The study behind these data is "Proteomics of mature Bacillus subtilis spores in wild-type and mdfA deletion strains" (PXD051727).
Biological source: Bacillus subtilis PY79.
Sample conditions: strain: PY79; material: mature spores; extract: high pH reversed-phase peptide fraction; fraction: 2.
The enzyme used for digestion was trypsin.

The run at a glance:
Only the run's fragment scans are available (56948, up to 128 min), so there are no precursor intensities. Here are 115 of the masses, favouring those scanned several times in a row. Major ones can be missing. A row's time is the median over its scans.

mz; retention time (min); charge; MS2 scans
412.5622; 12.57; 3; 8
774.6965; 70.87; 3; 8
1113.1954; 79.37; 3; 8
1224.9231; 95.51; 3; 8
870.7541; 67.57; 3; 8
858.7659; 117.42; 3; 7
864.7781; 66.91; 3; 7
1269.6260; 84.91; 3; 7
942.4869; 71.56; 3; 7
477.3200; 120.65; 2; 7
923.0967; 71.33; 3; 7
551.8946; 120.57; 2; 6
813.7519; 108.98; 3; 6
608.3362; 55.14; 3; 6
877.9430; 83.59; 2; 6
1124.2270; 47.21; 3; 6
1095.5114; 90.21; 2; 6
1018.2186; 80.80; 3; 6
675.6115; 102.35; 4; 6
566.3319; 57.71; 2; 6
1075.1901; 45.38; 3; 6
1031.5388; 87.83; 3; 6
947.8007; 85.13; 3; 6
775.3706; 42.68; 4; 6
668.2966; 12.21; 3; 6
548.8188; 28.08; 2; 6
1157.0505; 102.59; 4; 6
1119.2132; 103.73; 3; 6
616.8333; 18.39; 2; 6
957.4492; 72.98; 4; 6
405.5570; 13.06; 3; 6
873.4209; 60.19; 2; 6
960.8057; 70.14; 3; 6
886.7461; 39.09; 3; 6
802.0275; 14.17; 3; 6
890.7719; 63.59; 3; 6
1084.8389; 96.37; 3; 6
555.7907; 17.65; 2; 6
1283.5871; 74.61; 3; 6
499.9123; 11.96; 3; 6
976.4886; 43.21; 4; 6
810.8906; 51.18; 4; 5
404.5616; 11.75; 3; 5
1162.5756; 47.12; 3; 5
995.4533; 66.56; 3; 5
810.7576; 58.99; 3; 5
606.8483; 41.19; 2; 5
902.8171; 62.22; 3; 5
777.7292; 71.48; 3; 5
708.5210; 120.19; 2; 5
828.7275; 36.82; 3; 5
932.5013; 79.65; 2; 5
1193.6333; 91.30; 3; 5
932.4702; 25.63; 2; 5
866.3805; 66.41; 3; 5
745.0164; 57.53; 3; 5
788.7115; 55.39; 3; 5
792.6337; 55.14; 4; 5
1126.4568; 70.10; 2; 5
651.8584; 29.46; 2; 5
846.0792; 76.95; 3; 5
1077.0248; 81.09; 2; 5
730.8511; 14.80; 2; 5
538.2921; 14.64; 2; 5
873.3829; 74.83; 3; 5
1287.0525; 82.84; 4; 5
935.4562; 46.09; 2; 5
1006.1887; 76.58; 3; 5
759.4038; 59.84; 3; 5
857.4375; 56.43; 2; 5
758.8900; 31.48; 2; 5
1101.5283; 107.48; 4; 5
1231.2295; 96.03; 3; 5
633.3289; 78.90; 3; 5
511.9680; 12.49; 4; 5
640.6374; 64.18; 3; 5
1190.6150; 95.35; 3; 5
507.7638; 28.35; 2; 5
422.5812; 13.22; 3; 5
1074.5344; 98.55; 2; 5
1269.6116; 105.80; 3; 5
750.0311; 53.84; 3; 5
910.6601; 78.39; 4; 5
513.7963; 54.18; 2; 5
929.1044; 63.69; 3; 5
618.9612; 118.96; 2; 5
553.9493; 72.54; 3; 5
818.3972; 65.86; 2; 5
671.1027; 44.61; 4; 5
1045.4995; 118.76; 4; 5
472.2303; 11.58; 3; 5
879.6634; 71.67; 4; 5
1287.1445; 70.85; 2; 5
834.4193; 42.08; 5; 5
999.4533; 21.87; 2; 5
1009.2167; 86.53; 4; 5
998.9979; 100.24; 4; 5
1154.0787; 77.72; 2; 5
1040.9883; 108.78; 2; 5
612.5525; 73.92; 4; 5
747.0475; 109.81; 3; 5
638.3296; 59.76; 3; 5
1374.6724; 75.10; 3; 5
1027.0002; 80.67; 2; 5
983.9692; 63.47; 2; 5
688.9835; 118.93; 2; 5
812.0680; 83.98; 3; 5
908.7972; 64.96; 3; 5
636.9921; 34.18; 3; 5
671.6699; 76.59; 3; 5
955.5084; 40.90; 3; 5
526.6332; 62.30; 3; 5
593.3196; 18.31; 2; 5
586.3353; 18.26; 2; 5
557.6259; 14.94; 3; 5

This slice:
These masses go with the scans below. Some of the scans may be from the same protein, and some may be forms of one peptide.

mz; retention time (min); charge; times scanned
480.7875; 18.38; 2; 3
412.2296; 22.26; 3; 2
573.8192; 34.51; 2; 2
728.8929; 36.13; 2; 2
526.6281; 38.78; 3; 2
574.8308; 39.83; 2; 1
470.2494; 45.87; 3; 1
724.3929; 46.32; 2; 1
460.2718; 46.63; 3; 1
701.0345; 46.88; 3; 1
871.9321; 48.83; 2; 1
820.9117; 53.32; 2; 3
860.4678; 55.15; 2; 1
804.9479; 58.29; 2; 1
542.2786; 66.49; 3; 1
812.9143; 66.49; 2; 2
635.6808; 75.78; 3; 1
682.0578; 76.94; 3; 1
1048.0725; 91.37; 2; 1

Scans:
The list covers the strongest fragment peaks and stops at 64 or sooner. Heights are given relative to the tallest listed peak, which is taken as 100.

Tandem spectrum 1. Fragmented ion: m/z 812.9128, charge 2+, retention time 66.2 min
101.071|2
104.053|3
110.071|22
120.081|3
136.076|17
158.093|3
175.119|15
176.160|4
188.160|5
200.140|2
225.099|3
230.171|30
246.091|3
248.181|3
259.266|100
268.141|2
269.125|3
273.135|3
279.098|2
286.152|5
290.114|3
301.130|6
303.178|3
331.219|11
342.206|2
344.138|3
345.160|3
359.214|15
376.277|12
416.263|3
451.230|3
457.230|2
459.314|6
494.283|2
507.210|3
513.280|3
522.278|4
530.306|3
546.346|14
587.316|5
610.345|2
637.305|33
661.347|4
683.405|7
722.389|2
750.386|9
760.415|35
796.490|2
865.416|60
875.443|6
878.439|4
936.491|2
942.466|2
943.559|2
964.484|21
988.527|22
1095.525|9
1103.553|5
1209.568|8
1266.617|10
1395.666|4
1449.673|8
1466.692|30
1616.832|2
Best candidate: (tmt)-EYDIDVMNLQR (near certain, 99%)
From: NADH dehydrogenase (ahpF, P42974)
Assignments: 101.071: imm. Q, 104.053: imm. M, 136.076: imm. Y, 158.093: y1-NH3, 175.119: y1, 230.171: intact tag, 246.091: int MN, 279.098: int YD, 286.152: y2-NH3, 303.178: y2, 331.219: a1, 345.160: int VMN, 359.214: b1, 416.263: y3, 494.283: a2, 507.210: int YDID, 513.280: y4-NH3, 522.278: b2, 530.306: y4, 637.305: b3, 661.347: y5, 722.389: a4, 750.386: b4, 760.415: y6, 865.416: b5, 875.443: y7, 936.491: a6, 964.484: b6, 988.527: y8, 1095.525: b7, 1103.553: y9, 1209.568: b8, 1266.617: y10

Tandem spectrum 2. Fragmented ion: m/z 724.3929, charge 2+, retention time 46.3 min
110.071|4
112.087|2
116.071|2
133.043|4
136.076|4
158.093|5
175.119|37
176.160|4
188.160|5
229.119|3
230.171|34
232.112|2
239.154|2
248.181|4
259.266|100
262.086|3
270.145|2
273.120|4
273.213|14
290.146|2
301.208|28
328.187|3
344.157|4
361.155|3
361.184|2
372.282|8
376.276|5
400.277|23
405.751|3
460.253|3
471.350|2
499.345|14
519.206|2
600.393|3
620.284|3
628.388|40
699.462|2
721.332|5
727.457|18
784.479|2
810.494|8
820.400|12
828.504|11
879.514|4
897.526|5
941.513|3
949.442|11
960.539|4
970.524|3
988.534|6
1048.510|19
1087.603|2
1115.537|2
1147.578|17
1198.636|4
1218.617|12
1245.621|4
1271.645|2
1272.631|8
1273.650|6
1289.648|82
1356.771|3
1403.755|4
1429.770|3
Best candidate: (tmt)-AVVEVTC(cam)VADR (near certain, 99%)
From: Alpha-galactosidase (melA, O34645)
Assignments: 112.087: imm. R-NH3, 133.043: imm. C(cam), 158.093: y1-NH3, 175.119: y1, 229.119: int VE, 230.171: intact tag, 262.086: int TC(cam), 273.120: y2-NH3, 273.213: a1, 290.146: y2, 301.208: b1, 328.187: int VVE, 344.157: y3-NH3, 361.155: int VTC(cam), 361.184: y3, 372.282: a2, 400.277: b2, 460.253: y4, 471.350: a3, 499.345: b3, 600.393: a4, 620.284: y5, 628.388: b4, 699.462: a5, 721.332: y6, 727.457: b5, 810.494: b6-H2O, 820.400: y7, 828.504: b6, 949.442: y8, 960.539: a7, 970.524: b7-H2O, 988.534: b7, 1048.510: y9, 1087.603: b8, 1147.578: y10

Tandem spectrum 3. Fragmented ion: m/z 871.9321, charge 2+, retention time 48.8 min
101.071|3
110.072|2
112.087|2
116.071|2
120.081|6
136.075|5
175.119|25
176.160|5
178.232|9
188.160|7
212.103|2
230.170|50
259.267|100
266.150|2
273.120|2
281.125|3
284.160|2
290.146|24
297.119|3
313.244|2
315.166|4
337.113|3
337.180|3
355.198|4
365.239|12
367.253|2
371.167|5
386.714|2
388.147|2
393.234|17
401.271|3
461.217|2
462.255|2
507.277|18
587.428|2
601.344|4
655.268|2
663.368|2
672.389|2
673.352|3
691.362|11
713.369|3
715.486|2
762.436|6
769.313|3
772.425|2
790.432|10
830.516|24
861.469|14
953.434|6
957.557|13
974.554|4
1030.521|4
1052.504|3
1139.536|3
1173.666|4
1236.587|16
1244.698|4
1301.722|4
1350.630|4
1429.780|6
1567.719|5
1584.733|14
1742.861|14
Best candidate: (tmt)-YNPSVAINSYDDR (near certain, 99%)
From: Alpha-galactosidase (melA, O34645)
Assignments: 112.087: imm. R-NH3, 136.075: imm. Y, 175.119: y1, 230.170: intact tag, 266.150: int PSV-H2O, 273.120: y2-NH3, 284.160: int PSV, 290.146: y2, 315.166: int INS, 355.198: int PSVA, 365.239: a1, 388.147: y3-NH3, 393.234: b1, 507.277: b2, 655.268: y5, 663.368: a4, 673.352: b4-H2O, 691.362: b4, 762.436: a5, 769.313: y6, 772.425: b5-H2O, 790.432: b5, 861.469: b6, 953.434: y8, 974.554: b7, 1052.504: y9, 1139.536: y10, 1236.587: y11, 1350.630: y12, 1742.861: prec

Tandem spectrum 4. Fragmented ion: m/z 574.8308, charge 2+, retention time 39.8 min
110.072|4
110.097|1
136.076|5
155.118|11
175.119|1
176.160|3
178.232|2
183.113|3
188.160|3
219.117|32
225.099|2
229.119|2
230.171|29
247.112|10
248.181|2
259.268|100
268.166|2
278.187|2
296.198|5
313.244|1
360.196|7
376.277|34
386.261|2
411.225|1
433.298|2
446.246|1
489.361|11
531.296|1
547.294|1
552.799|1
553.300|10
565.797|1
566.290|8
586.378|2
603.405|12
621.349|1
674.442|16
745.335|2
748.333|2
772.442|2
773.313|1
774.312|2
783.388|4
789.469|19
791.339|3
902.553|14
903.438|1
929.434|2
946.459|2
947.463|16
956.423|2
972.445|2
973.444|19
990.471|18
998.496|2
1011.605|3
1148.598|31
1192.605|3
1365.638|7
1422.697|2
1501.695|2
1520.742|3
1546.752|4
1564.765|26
Best candidate: M(ox)VLDANIK(tmt) (near certain, 99%)
From: NADH dehydrogenase (ahpF, P42974)
Assignments: 183.113: b2-CH4SO, 219.117: a2, 230.171: intact tag, 247.112: b2, 296.198: b3-CH4SO, 360.196: b3, 376.277: y1, 411.225: b4-CH4SO, 489.361: y2, 586.378: y3-NH3, 603.405: y3, 674.442: y4, 772.442: y5-NH3, 789.469: y5, 902.553: y6

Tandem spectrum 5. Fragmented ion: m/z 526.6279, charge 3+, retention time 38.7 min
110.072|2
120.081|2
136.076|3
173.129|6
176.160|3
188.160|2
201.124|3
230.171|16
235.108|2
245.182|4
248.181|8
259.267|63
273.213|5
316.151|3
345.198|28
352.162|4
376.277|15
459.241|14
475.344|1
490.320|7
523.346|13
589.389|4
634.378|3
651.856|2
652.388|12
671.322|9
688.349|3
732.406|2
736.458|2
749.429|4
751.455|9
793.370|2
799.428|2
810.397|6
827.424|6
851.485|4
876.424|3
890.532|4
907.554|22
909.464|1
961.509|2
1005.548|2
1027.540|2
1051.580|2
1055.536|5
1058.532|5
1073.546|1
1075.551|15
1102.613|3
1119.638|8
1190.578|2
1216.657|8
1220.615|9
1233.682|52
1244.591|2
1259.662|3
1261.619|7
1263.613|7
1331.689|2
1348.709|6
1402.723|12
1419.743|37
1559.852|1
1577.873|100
Best candidate: (tmt)-N(deam)NPDRVEFK(tmt) (near certain, 98%)
From: Large ribosomal subunit protein bL33A (rpmGA, P56849)
Assignments: 120.081: imm. F, 230.171: intact tag, 345.198: b1, 376.277: y1, 459.241: b2, 523.346: y2, 634.378: y3-H2O, 652.388: y3, 671.322: b4, 751.455: y4, 799.428: a5, 810.397: b5-NH3, 827.424: b5, 890.532: y5-NH3, 907.554: y5, 909.464: b6-NH3, 1027.540: a7, 1055.536: b7, 1102.613: y7-NH3, 1119.638: y7, 1216.657: y8-NH3, 1233.682: y8, 1577.873: prec

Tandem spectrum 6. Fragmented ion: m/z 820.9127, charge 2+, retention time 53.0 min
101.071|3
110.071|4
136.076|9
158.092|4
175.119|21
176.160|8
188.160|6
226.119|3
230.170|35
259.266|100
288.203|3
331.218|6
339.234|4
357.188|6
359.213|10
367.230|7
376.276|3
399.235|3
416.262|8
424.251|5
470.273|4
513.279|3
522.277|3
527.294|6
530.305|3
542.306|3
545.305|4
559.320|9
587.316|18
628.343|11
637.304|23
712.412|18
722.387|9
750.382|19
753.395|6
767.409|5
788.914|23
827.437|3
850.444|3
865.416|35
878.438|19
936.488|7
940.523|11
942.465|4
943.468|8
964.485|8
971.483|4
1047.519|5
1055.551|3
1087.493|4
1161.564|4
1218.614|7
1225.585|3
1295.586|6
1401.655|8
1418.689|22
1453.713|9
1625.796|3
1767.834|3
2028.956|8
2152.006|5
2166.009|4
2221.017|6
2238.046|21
Against scan 1, this peptide measures about 16.00 Da heavier. Recurring here: scan 1's b2, b3, b4, b5, b6, y1, y3 and y4.
Best candidate: (tmt)-EYDIDVM(ox)NLQR (near certain, 98%)
From: NADH dehydrogenase (ahpF, P42974)
Assignments: 101.071: imm. Q, 136.076: imm. Y, 158.092: y1-NH3, 175.119: y1, 230.170: intact tag, 331.218: a1, 359.213: b1, 399.235: y3-NH3, 416.262: y3, 513.279: y4-NH3, 522.277: b2, 530.305: y4, 637.304: b3, 712.412: y6-CH4SO, 750.382: b4, 788.914: prec-CH4SO^2, 827.437: y7-CH4SO, 865.416: b5, 936.488: a6, 940.523: y8-CH4SO, 964.485: b6, 1047.519: b7-CH4SO, 1055.551: y9-CH4SO, 1161.564: b8-CH4SO, 1218.614: y10-CH4SO

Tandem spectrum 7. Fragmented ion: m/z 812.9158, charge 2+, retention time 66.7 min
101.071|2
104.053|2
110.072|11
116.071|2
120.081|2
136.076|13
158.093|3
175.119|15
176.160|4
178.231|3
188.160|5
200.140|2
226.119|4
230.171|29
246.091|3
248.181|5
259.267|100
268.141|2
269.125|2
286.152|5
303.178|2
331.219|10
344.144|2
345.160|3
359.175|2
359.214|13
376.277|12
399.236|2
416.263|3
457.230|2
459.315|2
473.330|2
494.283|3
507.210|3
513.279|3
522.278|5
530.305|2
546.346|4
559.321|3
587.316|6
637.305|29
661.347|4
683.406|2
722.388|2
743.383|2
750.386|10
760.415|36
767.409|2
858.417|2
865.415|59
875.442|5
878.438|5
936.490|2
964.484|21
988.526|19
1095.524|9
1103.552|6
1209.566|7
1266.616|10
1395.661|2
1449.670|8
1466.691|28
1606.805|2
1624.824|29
The same precursor as scan 1. Shared peaks include that scan's y3, y4, y5, y6, y7, y8, y9 and y10.
Best candidate: (tmt)-EYDIDVMNLQR (near certain, 99%)
From: NADH dehydrogenase (ahpF, P42974)
Assignments: 101.071: imm. Q, 104.053: imm. M, 136.076: imm. Y, 158.093: y1-NH3, 175.119: y1, 230.171: intact tag, 246.091: int MN, 286.152: y2-NH3, 303.178: y2, 331.219: a1, 344.144: int DID, 345.160: int VMN, 359.175: int MNL, 359.214: b1, 399.236: y3-NH3, 416.263: y3, 494.283: a2, 507.210: int YDID, 513.279: y4-NH3, 522.278: b2, 530.305: y4, 637.305: b3, 661.347: y5, 722.388: a4, 743.383: y6-NH3, 750.386: b4, 760.415: y6, 858.417: y7-NH3, 865.415: b5, 875.442: y7, 936.490: a6, 964.484: b6, 988.526: y8, 1095.524: b7, 1103.552: y9, 1209.566: b8, 1266.616: y10, 1624.824: prec

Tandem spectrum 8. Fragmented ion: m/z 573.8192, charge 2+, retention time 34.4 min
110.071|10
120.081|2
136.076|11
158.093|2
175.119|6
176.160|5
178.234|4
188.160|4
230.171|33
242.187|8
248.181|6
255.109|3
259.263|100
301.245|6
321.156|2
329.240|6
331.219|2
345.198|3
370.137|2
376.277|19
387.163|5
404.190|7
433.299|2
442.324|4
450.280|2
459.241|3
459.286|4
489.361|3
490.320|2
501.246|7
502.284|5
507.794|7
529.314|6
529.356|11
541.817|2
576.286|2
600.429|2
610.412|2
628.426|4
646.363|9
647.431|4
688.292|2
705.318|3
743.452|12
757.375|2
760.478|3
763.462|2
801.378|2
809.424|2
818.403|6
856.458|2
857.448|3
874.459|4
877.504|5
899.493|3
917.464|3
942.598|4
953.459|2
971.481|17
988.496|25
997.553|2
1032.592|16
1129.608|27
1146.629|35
Best candidate: no reliable match

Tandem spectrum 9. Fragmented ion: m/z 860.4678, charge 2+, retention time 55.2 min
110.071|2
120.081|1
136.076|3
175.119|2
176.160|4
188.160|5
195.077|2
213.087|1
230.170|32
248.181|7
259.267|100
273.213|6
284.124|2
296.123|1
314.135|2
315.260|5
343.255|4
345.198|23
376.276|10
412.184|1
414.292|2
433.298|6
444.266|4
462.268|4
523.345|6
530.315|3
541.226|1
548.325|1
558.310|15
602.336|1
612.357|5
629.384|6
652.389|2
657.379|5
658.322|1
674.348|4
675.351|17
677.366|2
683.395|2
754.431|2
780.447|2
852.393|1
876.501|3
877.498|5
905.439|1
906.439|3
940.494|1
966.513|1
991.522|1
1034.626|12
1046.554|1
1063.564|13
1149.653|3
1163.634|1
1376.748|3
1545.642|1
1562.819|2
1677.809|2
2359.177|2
Best candidate: (tmt)-N(deam)VNVPGEQEFK(tmt) (near certain, 99%)
From: NADH dehydrogenase (ahpF, P42974)
Assignments: 120.081: imm. F, 230.170: intact tag, 284.124: int PGE, 345.198: b1, 376.276: y1, 412.184: int PGEQ, 444.266: b2, 523.345: y2, 530.315: a3, 541.226: int PGEQE, 558.310: b3, 629.384: a4, 652.389: y3, 657.379: b4, 754.431: b5, 780.447: y4, 940.494: b7, 966.513: y6, 1063.564: y7

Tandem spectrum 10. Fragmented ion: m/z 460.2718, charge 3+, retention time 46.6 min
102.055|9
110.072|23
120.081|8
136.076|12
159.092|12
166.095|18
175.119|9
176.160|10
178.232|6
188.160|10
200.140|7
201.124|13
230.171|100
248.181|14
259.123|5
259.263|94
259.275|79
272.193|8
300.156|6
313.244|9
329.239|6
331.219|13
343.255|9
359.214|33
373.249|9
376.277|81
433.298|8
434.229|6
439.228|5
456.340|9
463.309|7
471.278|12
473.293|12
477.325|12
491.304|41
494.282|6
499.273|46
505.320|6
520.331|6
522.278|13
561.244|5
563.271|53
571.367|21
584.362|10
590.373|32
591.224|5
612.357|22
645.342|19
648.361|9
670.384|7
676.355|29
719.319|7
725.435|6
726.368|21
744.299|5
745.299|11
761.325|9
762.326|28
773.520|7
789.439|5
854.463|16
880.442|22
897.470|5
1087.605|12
Best candidate: (tmt)-M(ox)GEIIVDK(tmt) (near certain, 99%)
From: NADH dehydrogenase (ahpF, P42974)
Assignments: 102.055: imm. E, 230.171: intact tag, 300.156: int GEI, 376.277: y1, 434.229: b2, 473.293: y6^2, 491.304: y2, 499.273: b3-CH4SO, 563.271: b3, 590.373: y3, 612.357: b4-CH4SO, 648.361: a4, 676.355: b4, 789.439: b5

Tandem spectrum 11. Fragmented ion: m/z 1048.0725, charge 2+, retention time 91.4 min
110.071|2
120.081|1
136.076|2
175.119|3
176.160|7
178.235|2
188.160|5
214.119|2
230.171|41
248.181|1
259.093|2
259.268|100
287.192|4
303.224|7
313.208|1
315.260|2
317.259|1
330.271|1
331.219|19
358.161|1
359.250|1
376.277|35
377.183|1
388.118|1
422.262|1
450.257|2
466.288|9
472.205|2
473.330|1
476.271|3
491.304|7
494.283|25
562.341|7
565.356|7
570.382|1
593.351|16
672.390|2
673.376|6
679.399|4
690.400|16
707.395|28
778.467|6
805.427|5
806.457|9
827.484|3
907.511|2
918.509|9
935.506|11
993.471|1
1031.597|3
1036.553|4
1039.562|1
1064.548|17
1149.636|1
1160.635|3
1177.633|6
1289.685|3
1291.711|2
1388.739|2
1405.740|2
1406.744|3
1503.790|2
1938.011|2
Best candidate: (tmt)-TYVNVEEILDQADK(tmt) (near certain, 99%)
From: Spore photoproduct lyase (splB, P37956)
Assignments: 136.076: imm. Y, 214.119: int VN, 230.171: intact tag, 259.093: int EE, 303.224: a1, 331.219: b1, 358.161: int VEE, 359.250: y1-NH3, 376.277: y1, 377.183: int YVN, 466.288: a2, 472.205: int NVEE, 476.271: b2-H2O, 491.304: y2, 494.283: b2, 562.341: y3, 565.356: a3, 593.351: b3, 672.390: y4-H2O, 673.376: y4-NH3, 679.399: a4, 690.400: y4, 707.395: b4, 778.467: a5, 805.427: y5, 806.457: b5, 907.511: a6, 918.509: y6, 935.506: b6, 1031.597: y7, 1036.553: a7, 1039.562: prec-NH3^2, 1064.548: b7, 1149.636: a8, 1160.635: y8, 1177.633: b8, 1289.685: y9, 1388.739: y10, 1405.740: b10, 1406.744: b10 iso1

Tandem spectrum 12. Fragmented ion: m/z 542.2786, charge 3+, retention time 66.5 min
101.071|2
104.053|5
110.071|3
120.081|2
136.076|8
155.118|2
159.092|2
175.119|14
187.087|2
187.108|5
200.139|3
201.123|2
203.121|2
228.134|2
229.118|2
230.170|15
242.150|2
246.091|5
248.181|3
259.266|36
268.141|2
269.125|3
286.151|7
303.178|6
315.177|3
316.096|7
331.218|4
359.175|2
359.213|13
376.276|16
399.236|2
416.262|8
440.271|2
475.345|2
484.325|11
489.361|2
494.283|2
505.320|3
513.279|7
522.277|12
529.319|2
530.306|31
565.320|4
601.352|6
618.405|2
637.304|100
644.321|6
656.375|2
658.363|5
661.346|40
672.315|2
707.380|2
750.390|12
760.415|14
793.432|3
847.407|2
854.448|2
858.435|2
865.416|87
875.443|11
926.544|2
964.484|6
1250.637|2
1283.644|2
Same neutral mass as scan 1, in a different charge state and at about the same time. Recurring here: scan 1's b6, y1, y2, y3, y4, y5, y6 and y7.
Best candidate: (tmt)-EYDIDVMNLQR (near certain, 99%)
From: NADH dehydrogenase (ahpF, P42974)
Assignments: 101.071: imm. Q, 104.053: imm. M, 136.076: imm. Y, 175.119: y1, 200.139: int NL-CO, 201.123: int DI-CO, 228.134: int NL, 229.118: int DI, 230.170: intact tag, 242.150: int LQ, 246.091: int MN, 286.151: y2-NH3, 303.178: y2, 331.218: a1, 359.175: int MNL, 359.213: b1, 399.236: y3-NH3, 416.262: y3, 494.283: a2, 513.279: y4-NH3, 522.277: b2, 530.306: y4, 637.304: b3, 644.321: y5-NH3, 661.346: y5, 750.390: b4, 760.415: y6, 847.407: b5-H2O, 865.416: b5, 875.443: y7, 964.484: b6

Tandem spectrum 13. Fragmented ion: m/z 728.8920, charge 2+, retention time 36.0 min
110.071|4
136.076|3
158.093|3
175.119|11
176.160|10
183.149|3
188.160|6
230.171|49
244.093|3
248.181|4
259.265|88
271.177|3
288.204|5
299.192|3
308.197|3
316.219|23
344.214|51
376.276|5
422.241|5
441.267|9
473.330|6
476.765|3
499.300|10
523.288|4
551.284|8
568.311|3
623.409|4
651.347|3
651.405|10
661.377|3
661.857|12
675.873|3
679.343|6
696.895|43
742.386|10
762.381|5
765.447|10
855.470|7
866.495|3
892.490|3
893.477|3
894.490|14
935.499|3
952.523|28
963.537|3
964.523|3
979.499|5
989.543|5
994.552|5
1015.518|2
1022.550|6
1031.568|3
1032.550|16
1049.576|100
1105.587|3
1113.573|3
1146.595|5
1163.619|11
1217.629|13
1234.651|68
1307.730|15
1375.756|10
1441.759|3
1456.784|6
Best candidate: (tmt)-NPPINEQM(ox)LR (near certain, 99%)
From: UPF0154 protein YneF (yneF, P45708)
Assignments: 158.093: y1-NH3, 175.119: y1, 230.171: intact tag, 271.177: y2-NH3, 288.204: y2, 316.219: a1, 344.214: b1, 441.267: b2, 499.300: y4-CH4SO, 623.409: a4, 651.405: b4, 696.895: prec-CH4SO^2, 742.386: y6-CH4SO, 765.447: b5, 855.470: y7-CH4SO, 866.495: a6, 894.490: b6, 952.523: y8-CH4SO, 994.552: a7, 1022.550: b7, 1049.576: y9-CH4SO, 1105.587: b8-CH4SO, 1113.573: y9, 1456.784: prec

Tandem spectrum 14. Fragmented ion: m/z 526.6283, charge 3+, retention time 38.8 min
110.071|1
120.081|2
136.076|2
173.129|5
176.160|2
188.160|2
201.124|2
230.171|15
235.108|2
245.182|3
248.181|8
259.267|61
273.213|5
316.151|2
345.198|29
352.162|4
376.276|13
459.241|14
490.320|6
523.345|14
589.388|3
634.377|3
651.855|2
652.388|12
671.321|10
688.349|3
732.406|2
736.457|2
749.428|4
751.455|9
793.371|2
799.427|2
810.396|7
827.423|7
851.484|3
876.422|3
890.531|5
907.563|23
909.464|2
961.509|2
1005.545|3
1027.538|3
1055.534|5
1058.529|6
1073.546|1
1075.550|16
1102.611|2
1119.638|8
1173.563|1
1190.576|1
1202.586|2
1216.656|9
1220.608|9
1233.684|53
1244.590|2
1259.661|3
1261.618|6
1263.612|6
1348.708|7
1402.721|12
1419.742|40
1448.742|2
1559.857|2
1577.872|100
Same precursor as scan 5 and at about the same time. Recurring here: that scan's b7, y1, y2, y3, y4, y5, y7 and y8.
Best candidate: (tmt)-N(deam)NPDRVEFK(tmt) (near certain, 98%)
From: Large ribosomal subunit protein bL33A (rpmGA, P56849)
Assignments: 120.081: imm. F, 230.171: intact tag, 345.198: b1, 376.276: y1, 459.241: b2, 523.345: y2, 634.377: y3-H2O, 652.388: y3, 671.321: b4, 751.455: y4, 799.427: a5, 810.396: b5-NH3, 827.423: b5, 890.531: y5-NH3, 907.563: y5, 909.464: b6-NH3, 1027.538: a7, 1055.534: b7, 1102.611: y7-NH3, 1119.638: y7, 1216.656: y8-NH3, 1233.684: y8, 1577.872: prec

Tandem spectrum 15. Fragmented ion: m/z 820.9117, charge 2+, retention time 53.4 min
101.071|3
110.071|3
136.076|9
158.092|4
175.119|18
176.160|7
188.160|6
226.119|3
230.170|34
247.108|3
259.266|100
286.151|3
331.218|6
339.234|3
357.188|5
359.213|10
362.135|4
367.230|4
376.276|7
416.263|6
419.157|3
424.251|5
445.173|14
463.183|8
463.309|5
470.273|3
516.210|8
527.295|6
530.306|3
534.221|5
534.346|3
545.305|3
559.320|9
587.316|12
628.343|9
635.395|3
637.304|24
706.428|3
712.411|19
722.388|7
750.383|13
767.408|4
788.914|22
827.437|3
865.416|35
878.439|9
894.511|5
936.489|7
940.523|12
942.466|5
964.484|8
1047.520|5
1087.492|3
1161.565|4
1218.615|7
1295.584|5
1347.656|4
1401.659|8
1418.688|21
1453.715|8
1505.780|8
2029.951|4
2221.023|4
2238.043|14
Same precursor as scan 6 and at about the same time. The peaks in common include that scan's b1, b3, b4, b5, b6, y1, y3 and y4.
Best candidate: (tmt)-EYDIDVM(ox)NLQR (near certain, 99%)
From: NADH dehydrogenase (ahpF, P42974)
Assignments: 101.071: imm. Q, 136.076: imm. Y, 158.092: y1-NH3, 175.119: y1, 230.170: intact tag, 286.151: y2-NH3, 331.218: a1, 359.213: b1, 416.263: y3, 530.306: y4, 637.304: b3, 712.411: y6-CH4SO, 750.383: b4, 788.914: prec-CH4SO^2, 827.437: y7-CH4SO, 865.416: b5, 936.489: a6, 940.523: y8-CH4SO, 964.484: b6, 1047.520: b7-CH4SO, 1161.565: b8-CH4SO, 1218.615: y10-CH4SO

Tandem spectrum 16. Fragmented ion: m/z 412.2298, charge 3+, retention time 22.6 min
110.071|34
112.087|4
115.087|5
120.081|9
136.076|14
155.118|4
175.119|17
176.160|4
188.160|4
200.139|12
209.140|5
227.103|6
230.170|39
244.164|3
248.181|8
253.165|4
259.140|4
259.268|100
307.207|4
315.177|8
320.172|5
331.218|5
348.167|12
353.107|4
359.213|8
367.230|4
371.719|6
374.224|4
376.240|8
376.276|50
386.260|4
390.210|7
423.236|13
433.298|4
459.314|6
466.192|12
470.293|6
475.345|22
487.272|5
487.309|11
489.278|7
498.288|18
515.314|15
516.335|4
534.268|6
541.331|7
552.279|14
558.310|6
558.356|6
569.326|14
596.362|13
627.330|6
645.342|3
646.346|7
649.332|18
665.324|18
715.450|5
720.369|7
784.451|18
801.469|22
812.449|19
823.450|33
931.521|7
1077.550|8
Best candidate: (tmt)-ERAPEFTR (near certain, 99%)
From: Spore photoproduct lyase (splB, P37956)
Assignments: 112.087: imm. R-NH3, 120.081: imm. F, 175.119: y1, 230.170: intact tag, 259.140: y2-NH3, 331.218: a1, 359.213: b1, 423.236: y3, 498.288: b2-NH3, 515.314: b2, 534.268: y4-H2O, 552.279: y4, 558.356: a3, 569.326: b3-NH3, 649.332: y5, 720.369: y6, 784.451: a5, 812.449: b5

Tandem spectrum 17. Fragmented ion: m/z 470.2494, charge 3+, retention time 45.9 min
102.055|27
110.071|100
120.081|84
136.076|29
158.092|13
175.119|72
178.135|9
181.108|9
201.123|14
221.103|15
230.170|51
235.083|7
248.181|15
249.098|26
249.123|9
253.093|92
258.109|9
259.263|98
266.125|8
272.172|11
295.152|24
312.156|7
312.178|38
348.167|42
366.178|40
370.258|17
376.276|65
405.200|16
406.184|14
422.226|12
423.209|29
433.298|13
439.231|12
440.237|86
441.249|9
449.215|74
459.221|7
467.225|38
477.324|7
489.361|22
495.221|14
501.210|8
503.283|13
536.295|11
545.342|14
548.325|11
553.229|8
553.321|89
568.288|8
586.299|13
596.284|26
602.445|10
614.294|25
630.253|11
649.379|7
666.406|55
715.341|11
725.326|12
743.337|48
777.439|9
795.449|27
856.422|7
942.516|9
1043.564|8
Best candidate: HDITFELIQHR (near certain, 99%)
From: Spore photoproduct lyase (splB, P37956)
Assignments: 102.055: imm. E, 110.071: imm. H, 120.081: imm. F, 158.092: y1-NH3, 175.119: y1, 235.083: b2-H2O, 249.123: int TF, 253.093: b2, 266.125: int QH, 295.152: y2-NH3, 312.178: y2, 348.167: b3-H2O, 366.178: b3, 422.226: y3-H2O, 423.209: y3-NH3, 439.231: a4, 440.237: y3, 449.215: b4-H2O, 467.225: b4, 503.283: int FELI, 536.295: y4-NH3, 553.321: y4, 586.299: a5, 596.284: b5-H2O, 614.294: b5, 649.379: y5-NH3, 666.406: y5, 715.341: a6, 725.326: b6-H2O, 743.337: b6, 777.439: y6-H2O, 795.449: y6, 856.422: b7, 942.516: y7, 1043.564: y8

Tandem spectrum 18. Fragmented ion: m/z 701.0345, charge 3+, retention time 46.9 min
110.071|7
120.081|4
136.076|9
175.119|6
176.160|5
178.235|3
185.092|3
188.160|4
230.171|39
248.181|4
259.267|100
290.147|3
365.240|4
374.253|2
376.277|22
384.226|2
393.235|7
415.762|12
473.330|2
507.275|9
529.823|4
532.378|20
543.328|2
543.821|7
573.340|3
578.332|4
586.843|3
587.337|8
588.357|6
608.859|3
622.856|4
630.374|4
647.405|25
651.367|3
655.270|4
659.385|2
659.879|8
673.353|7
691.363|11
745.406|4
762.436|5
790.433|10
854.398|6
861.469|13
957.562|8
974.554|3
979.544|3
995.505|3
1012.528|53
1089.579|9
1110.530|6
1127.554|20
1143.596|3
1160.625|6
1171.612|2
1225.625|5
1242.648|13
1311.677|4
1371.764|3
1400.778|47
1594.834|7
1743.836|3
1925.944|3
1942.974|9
Against scan 3, this peptide measures about 358.23 Da heavier. The peaks in common include scan 3's b1, b2, b4, b5, b6 and b7. Moved by the same mass: scan 3's y6 to 1127.554 (y7 here), y8 to 1311.677 (y9 here), y11 to 1594.834 (y12 here).
Best candidate: (tmt)-YNPSVAIN(deam)SYDDRK(tmt) (near certain, 99%)
From: Alpha-galactosidase (melA, O34645)
Assignments: 136.076: imm. Y, 185.092: int PS, 230.171: intact tag, 365.240: a1, 376.277: y1, 393.235: b1, 507.275: b2, 532.378: y2, 630.374: y3-NH3, 647.405: y3, 673.353: b4-H2O, 691.363: b4, 745.406: y4-NH3, 762.436: y4, 790.433: b5, 861.469: b6, 974.554: b7, 995.505: y6-NH3, 1012.528: y6, 1089.579: b8, 1110.530: y7-NH3, 1127.554: y7, 1311.677: y9, 1594.834: y12

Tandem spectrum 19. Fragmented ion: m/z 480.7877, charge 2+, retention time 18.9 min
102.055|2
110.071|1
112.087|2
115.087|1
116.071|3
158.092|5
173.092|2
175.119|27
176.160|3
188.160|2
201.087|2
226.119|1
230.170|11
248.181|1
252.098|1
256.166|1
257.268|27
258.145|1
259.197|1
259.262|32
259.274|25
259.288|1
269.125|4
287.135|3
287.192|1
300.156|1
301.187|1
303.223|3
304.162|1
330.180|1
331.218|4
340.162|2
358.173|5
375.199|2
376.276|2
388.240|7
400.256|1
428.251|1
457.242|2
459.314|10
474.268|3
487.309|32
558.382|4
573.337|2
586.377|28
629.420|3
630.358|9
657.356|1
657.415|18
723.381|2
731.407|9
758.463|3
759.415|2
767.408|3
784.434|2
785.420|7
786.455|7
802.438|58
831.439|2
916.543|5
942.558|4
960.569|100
Best candidate: (tmt)-TGVVAER (near certain, 99%)
From: NADH dehydrogenase (ahpF, P42974)
Assignments: 102.055: imm. E, 112.087: imm. R-NH3, 158.092: y1-NH3, 175.119: y1, 230.170: intact tag, 256.166: int GVV, 287.135: y2-NH3, 300.156: int VAE, 303.223: a1, 304.162: y2, 331.218: b1, 358.173: y3-NH3, 375.199: y3, 388.240: b2, 457.242: y4-NH3, 459.314: a3, 474.268: y4, 487.309: b3, 558.382: a4, 573.337: y5, 586.377: b4, 629.420: a5, 630.358: y6, 657.415: b5, 758.463: a6, 786.455: b6, 960.569: prec

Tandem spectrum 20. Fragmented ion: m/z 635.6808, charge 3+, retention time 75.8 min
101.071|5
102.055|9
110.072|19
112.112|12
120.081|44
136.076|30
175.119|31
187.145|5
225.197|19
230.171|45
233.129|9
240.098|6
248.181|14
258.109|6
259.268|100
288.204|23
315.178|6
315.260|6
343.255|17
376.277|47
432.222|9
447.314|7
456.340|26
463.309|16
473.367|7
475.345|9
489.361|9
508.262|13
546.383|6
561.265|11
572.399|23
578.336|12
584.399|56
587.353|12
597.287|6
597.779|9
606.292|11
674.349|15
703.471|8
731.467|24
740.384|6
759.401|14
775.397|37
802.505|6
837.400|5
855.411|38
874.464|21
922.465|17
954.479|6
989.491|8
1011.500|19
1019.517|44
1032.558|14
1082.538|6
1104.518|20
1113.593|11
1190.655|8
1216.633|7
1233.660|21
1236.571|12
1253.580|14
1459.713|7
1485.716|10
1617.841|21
Best candidate: (tmt)-IIQFANDVTLEQER (near certain, 99%)
From: Uncharacterized HTH-type transcriptional regulator YkuM (ykuM, O34827)
Assignments: 101.071: imm. Q, 102.055: imm. E, 120.081: imm. F, 175.119: y1, 230.171: intact tag, 315.260: a1, 343.255: b1, 432.222: y3, 456.340: b2, 561.265: y4, 584.399: b3, 674.349: y5, 703.471: a4, 731.467: b4, 775.397: y6, 802.505: b5, 874.464: y7, 989.491: y8

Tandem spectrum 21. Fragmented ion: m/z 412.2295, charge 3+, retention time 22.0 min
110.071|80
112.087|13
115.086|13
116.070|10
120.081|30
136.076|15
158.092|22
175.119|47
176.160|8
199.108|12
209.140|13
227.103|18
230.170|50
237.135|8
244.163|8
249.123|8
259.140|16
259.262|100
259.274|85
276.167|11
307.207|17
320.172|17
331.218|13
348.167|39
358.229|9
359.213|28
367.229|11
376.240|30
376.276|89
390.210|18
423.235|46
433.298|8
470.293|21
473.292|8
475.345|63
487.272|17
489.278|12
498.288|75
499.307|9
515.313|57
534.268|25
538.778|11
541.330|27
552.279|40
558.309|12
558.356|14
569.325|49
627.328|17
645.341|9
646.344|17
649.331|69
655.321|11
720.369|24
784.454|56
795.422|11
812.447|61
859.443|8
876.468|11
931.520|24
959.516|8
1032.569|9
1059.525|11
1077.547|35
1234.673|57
Same precursor as scan 16. Recurring here: that scan's b1, b2, b5, y1, y3, y4, y5 and y6.
Best candidate: (tmt)-ERAPEFTR (near certain, 99%)
From: Spore photoproduct lyase (splB, P37956)
Assignments: 112.087: imm. R-NH3, 120.081: imm. F, 158.092: y1-NH3, 175.119: y1, 230.170: intact tag, 259.140: y2-NH3, 276.167: y2, 331.218: a1, 359.213: b1, 423.235: y3, 498.288: b2-NH3, 515.313: b2, 534.268: y4-H2O, 552.279: y4, 558.356: a3, 569.325: b3-NH3, 649.331: y5, 720.369: y6, 784.454: a5, 795.422: b5-NH3, 812.447: b5, 859.443: y7-NH3, 876.468: y7, 931.520: a6, 959.516: b6, 1234.673: prec

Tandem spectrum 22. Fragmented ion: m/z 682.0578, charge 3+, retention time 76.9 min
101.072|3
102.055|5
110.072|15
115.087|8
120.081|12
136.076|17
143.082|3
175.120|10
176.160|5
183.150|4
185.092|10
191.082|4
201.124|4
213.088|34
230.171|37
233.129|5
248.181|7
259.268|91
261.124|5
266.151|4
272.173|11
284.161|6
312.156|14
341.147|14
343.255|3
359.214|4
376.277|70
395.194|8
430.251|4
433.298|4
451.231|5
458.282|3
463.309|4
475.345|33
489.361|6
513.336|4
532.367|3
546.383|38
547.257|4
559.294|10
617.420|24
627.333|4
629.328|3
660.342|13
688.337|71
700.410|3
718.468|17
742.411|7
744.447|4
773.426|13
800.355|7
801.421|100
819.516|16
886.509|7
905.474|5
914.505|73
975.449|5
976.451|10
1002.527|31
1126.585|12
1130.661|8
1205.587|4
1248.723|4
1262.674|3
Best candidate: (tmt)-EAEELIPN(deam)VTTAAVK(tmt) (near certain, 98%)
From: D-aminopeptidase (dppA, P26902)
Assignments: 102.055: imm. E, 115.087: int AA-CO, 143.082: int AA, 185.092: int PN(deam)-CO, 201.124: int VT, 213.088: int PN(deam), 230.171: intact tag, 312.156: int PN(deam)V, 359.214: b1, 376.277: y1, 430.251: b2, 475.345: y2, 546.383: y3, 559.294: b3, 617.420: y4, 660.342: a4, 688.337: b4, 718.468: y5, 773.426: a5, 801.421: b5, 819.516: y6, 886.509: a6, 914.505: b6, 1126.585: b8, 1130.661: y9

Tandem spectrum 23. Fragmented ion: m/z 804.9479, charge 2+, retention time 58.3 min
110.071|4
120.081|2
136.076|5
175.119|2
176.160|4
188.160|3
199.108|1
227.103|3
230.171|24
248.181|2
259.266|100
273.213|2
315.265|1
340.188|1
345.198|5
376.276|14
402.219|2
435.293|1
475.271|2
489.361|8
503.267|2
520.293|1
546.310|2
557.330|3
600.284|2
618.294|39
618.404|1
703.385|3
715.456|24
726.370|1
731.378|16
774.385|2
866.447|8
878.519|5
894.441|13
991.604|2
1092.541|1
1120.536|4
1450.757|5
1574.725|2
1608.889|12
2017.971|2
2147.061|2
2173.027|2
Best candidate: (tmt)-DGTDLYPEIK(tmt) (near certain, 99%)
From: Alpha-galactosidase (melA, O34645)
Assignments: 136.076: imm. Y, 199.108: int PE-CO, 227.103: int PE, 230.171: intact tag, 340.188: int PEI, 345.198: b1, 376.276: y1, 402.219: b2, 475.271: a3, 489.361: y2, 503.267: b3, 600.284: b4-H2O, 618.294: b4, 618.404: y3, 703.385: a5, 715.456: y4, 731.378: b5, 866.447: a6, 878.519: y5, 894.441: b6, 991.604: y6, 1092.541: a8, 1120.536: b8, 1608.889: prec

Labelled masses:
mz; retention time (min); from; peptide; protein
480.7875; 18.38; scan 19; (tmt)-TGVVAER; ahpF
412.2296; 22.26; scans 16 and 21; (tmt)-ERAPEFTR; splB
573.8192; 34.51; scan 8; unknown; -
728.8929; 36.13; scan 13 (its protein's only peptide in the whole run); (tmt)-NPPINEQM(ox)LR; yneF (rests on one peptide)
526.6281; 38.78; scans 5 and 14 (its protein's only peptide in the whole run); (tmt)-N(deam)NPDRVEFK(tmt); rpmGA (rests on one peptide)
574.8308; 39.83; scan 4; M(ox)VLDANIK(tmt); ahpF
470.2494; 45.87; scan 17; HDITFELIQHR; splB
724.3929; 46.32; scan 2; (tmt)-AVVEVTC(cam)VADR; melA
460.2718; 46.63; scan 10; (tmt)-M(ox)GEIIVDK(tmt); ahpF
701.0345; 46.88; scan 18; (tmt)-YNPSVAIN(deam)SYDDRK(tmt); melA
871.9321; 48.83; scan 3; (tmt)-YNPSVAINSYDDR; melA
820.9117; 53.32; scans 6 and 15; (tmt)-EYDIDVM(ox)NLQR; ahpF
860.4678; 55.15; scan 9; (tmt)-N(deam)VNVPGEQEFK(tmt); ahpF
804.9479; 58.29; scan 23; (tmt)-DGTDLYPEIK(tmt); melA
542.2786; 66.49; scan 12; (tmt)-EYDIDVMNLQR; ahpF
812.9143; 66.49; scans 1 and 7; (tmt)-EYDIDVMNLQR; ahpF
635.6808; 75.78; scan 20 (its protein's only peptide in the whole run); (tmt)-IIQFANDVTLEQER; ykuM (rests on one peptide)
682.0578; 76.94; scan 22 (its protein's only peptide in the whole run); (tmt)-EAEELIPN(deam)VTTAAVK(tmt); dppA (rests on one peptide)
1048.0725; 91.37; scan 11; (tmt)-TYVNVEEILDQADK(tmt); splB

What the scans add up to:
- Scans 1, 4, 6, 7, 9, 10, 12, 15 and 19: 5 peptides of NADH dehydrogenase (ahpF, P42974). These scans cover residues 1-8, 234-240, 275-285, 320-330 and 458-465 of its 509 residues.
- Scans 2, 3, 18 and 23: 4 peptides of Alpha-galactosidase (melA, O34645). These scans cover residues 57-70, 209-218 and 343-353 of its 432 residues.
- Scans 11, 16, 17 and 21: 3 peptides of Spore photoproduct lyase (splB, P37956). These scans cover residues 112-125, 129-136 and 264-274 of its 342 residues.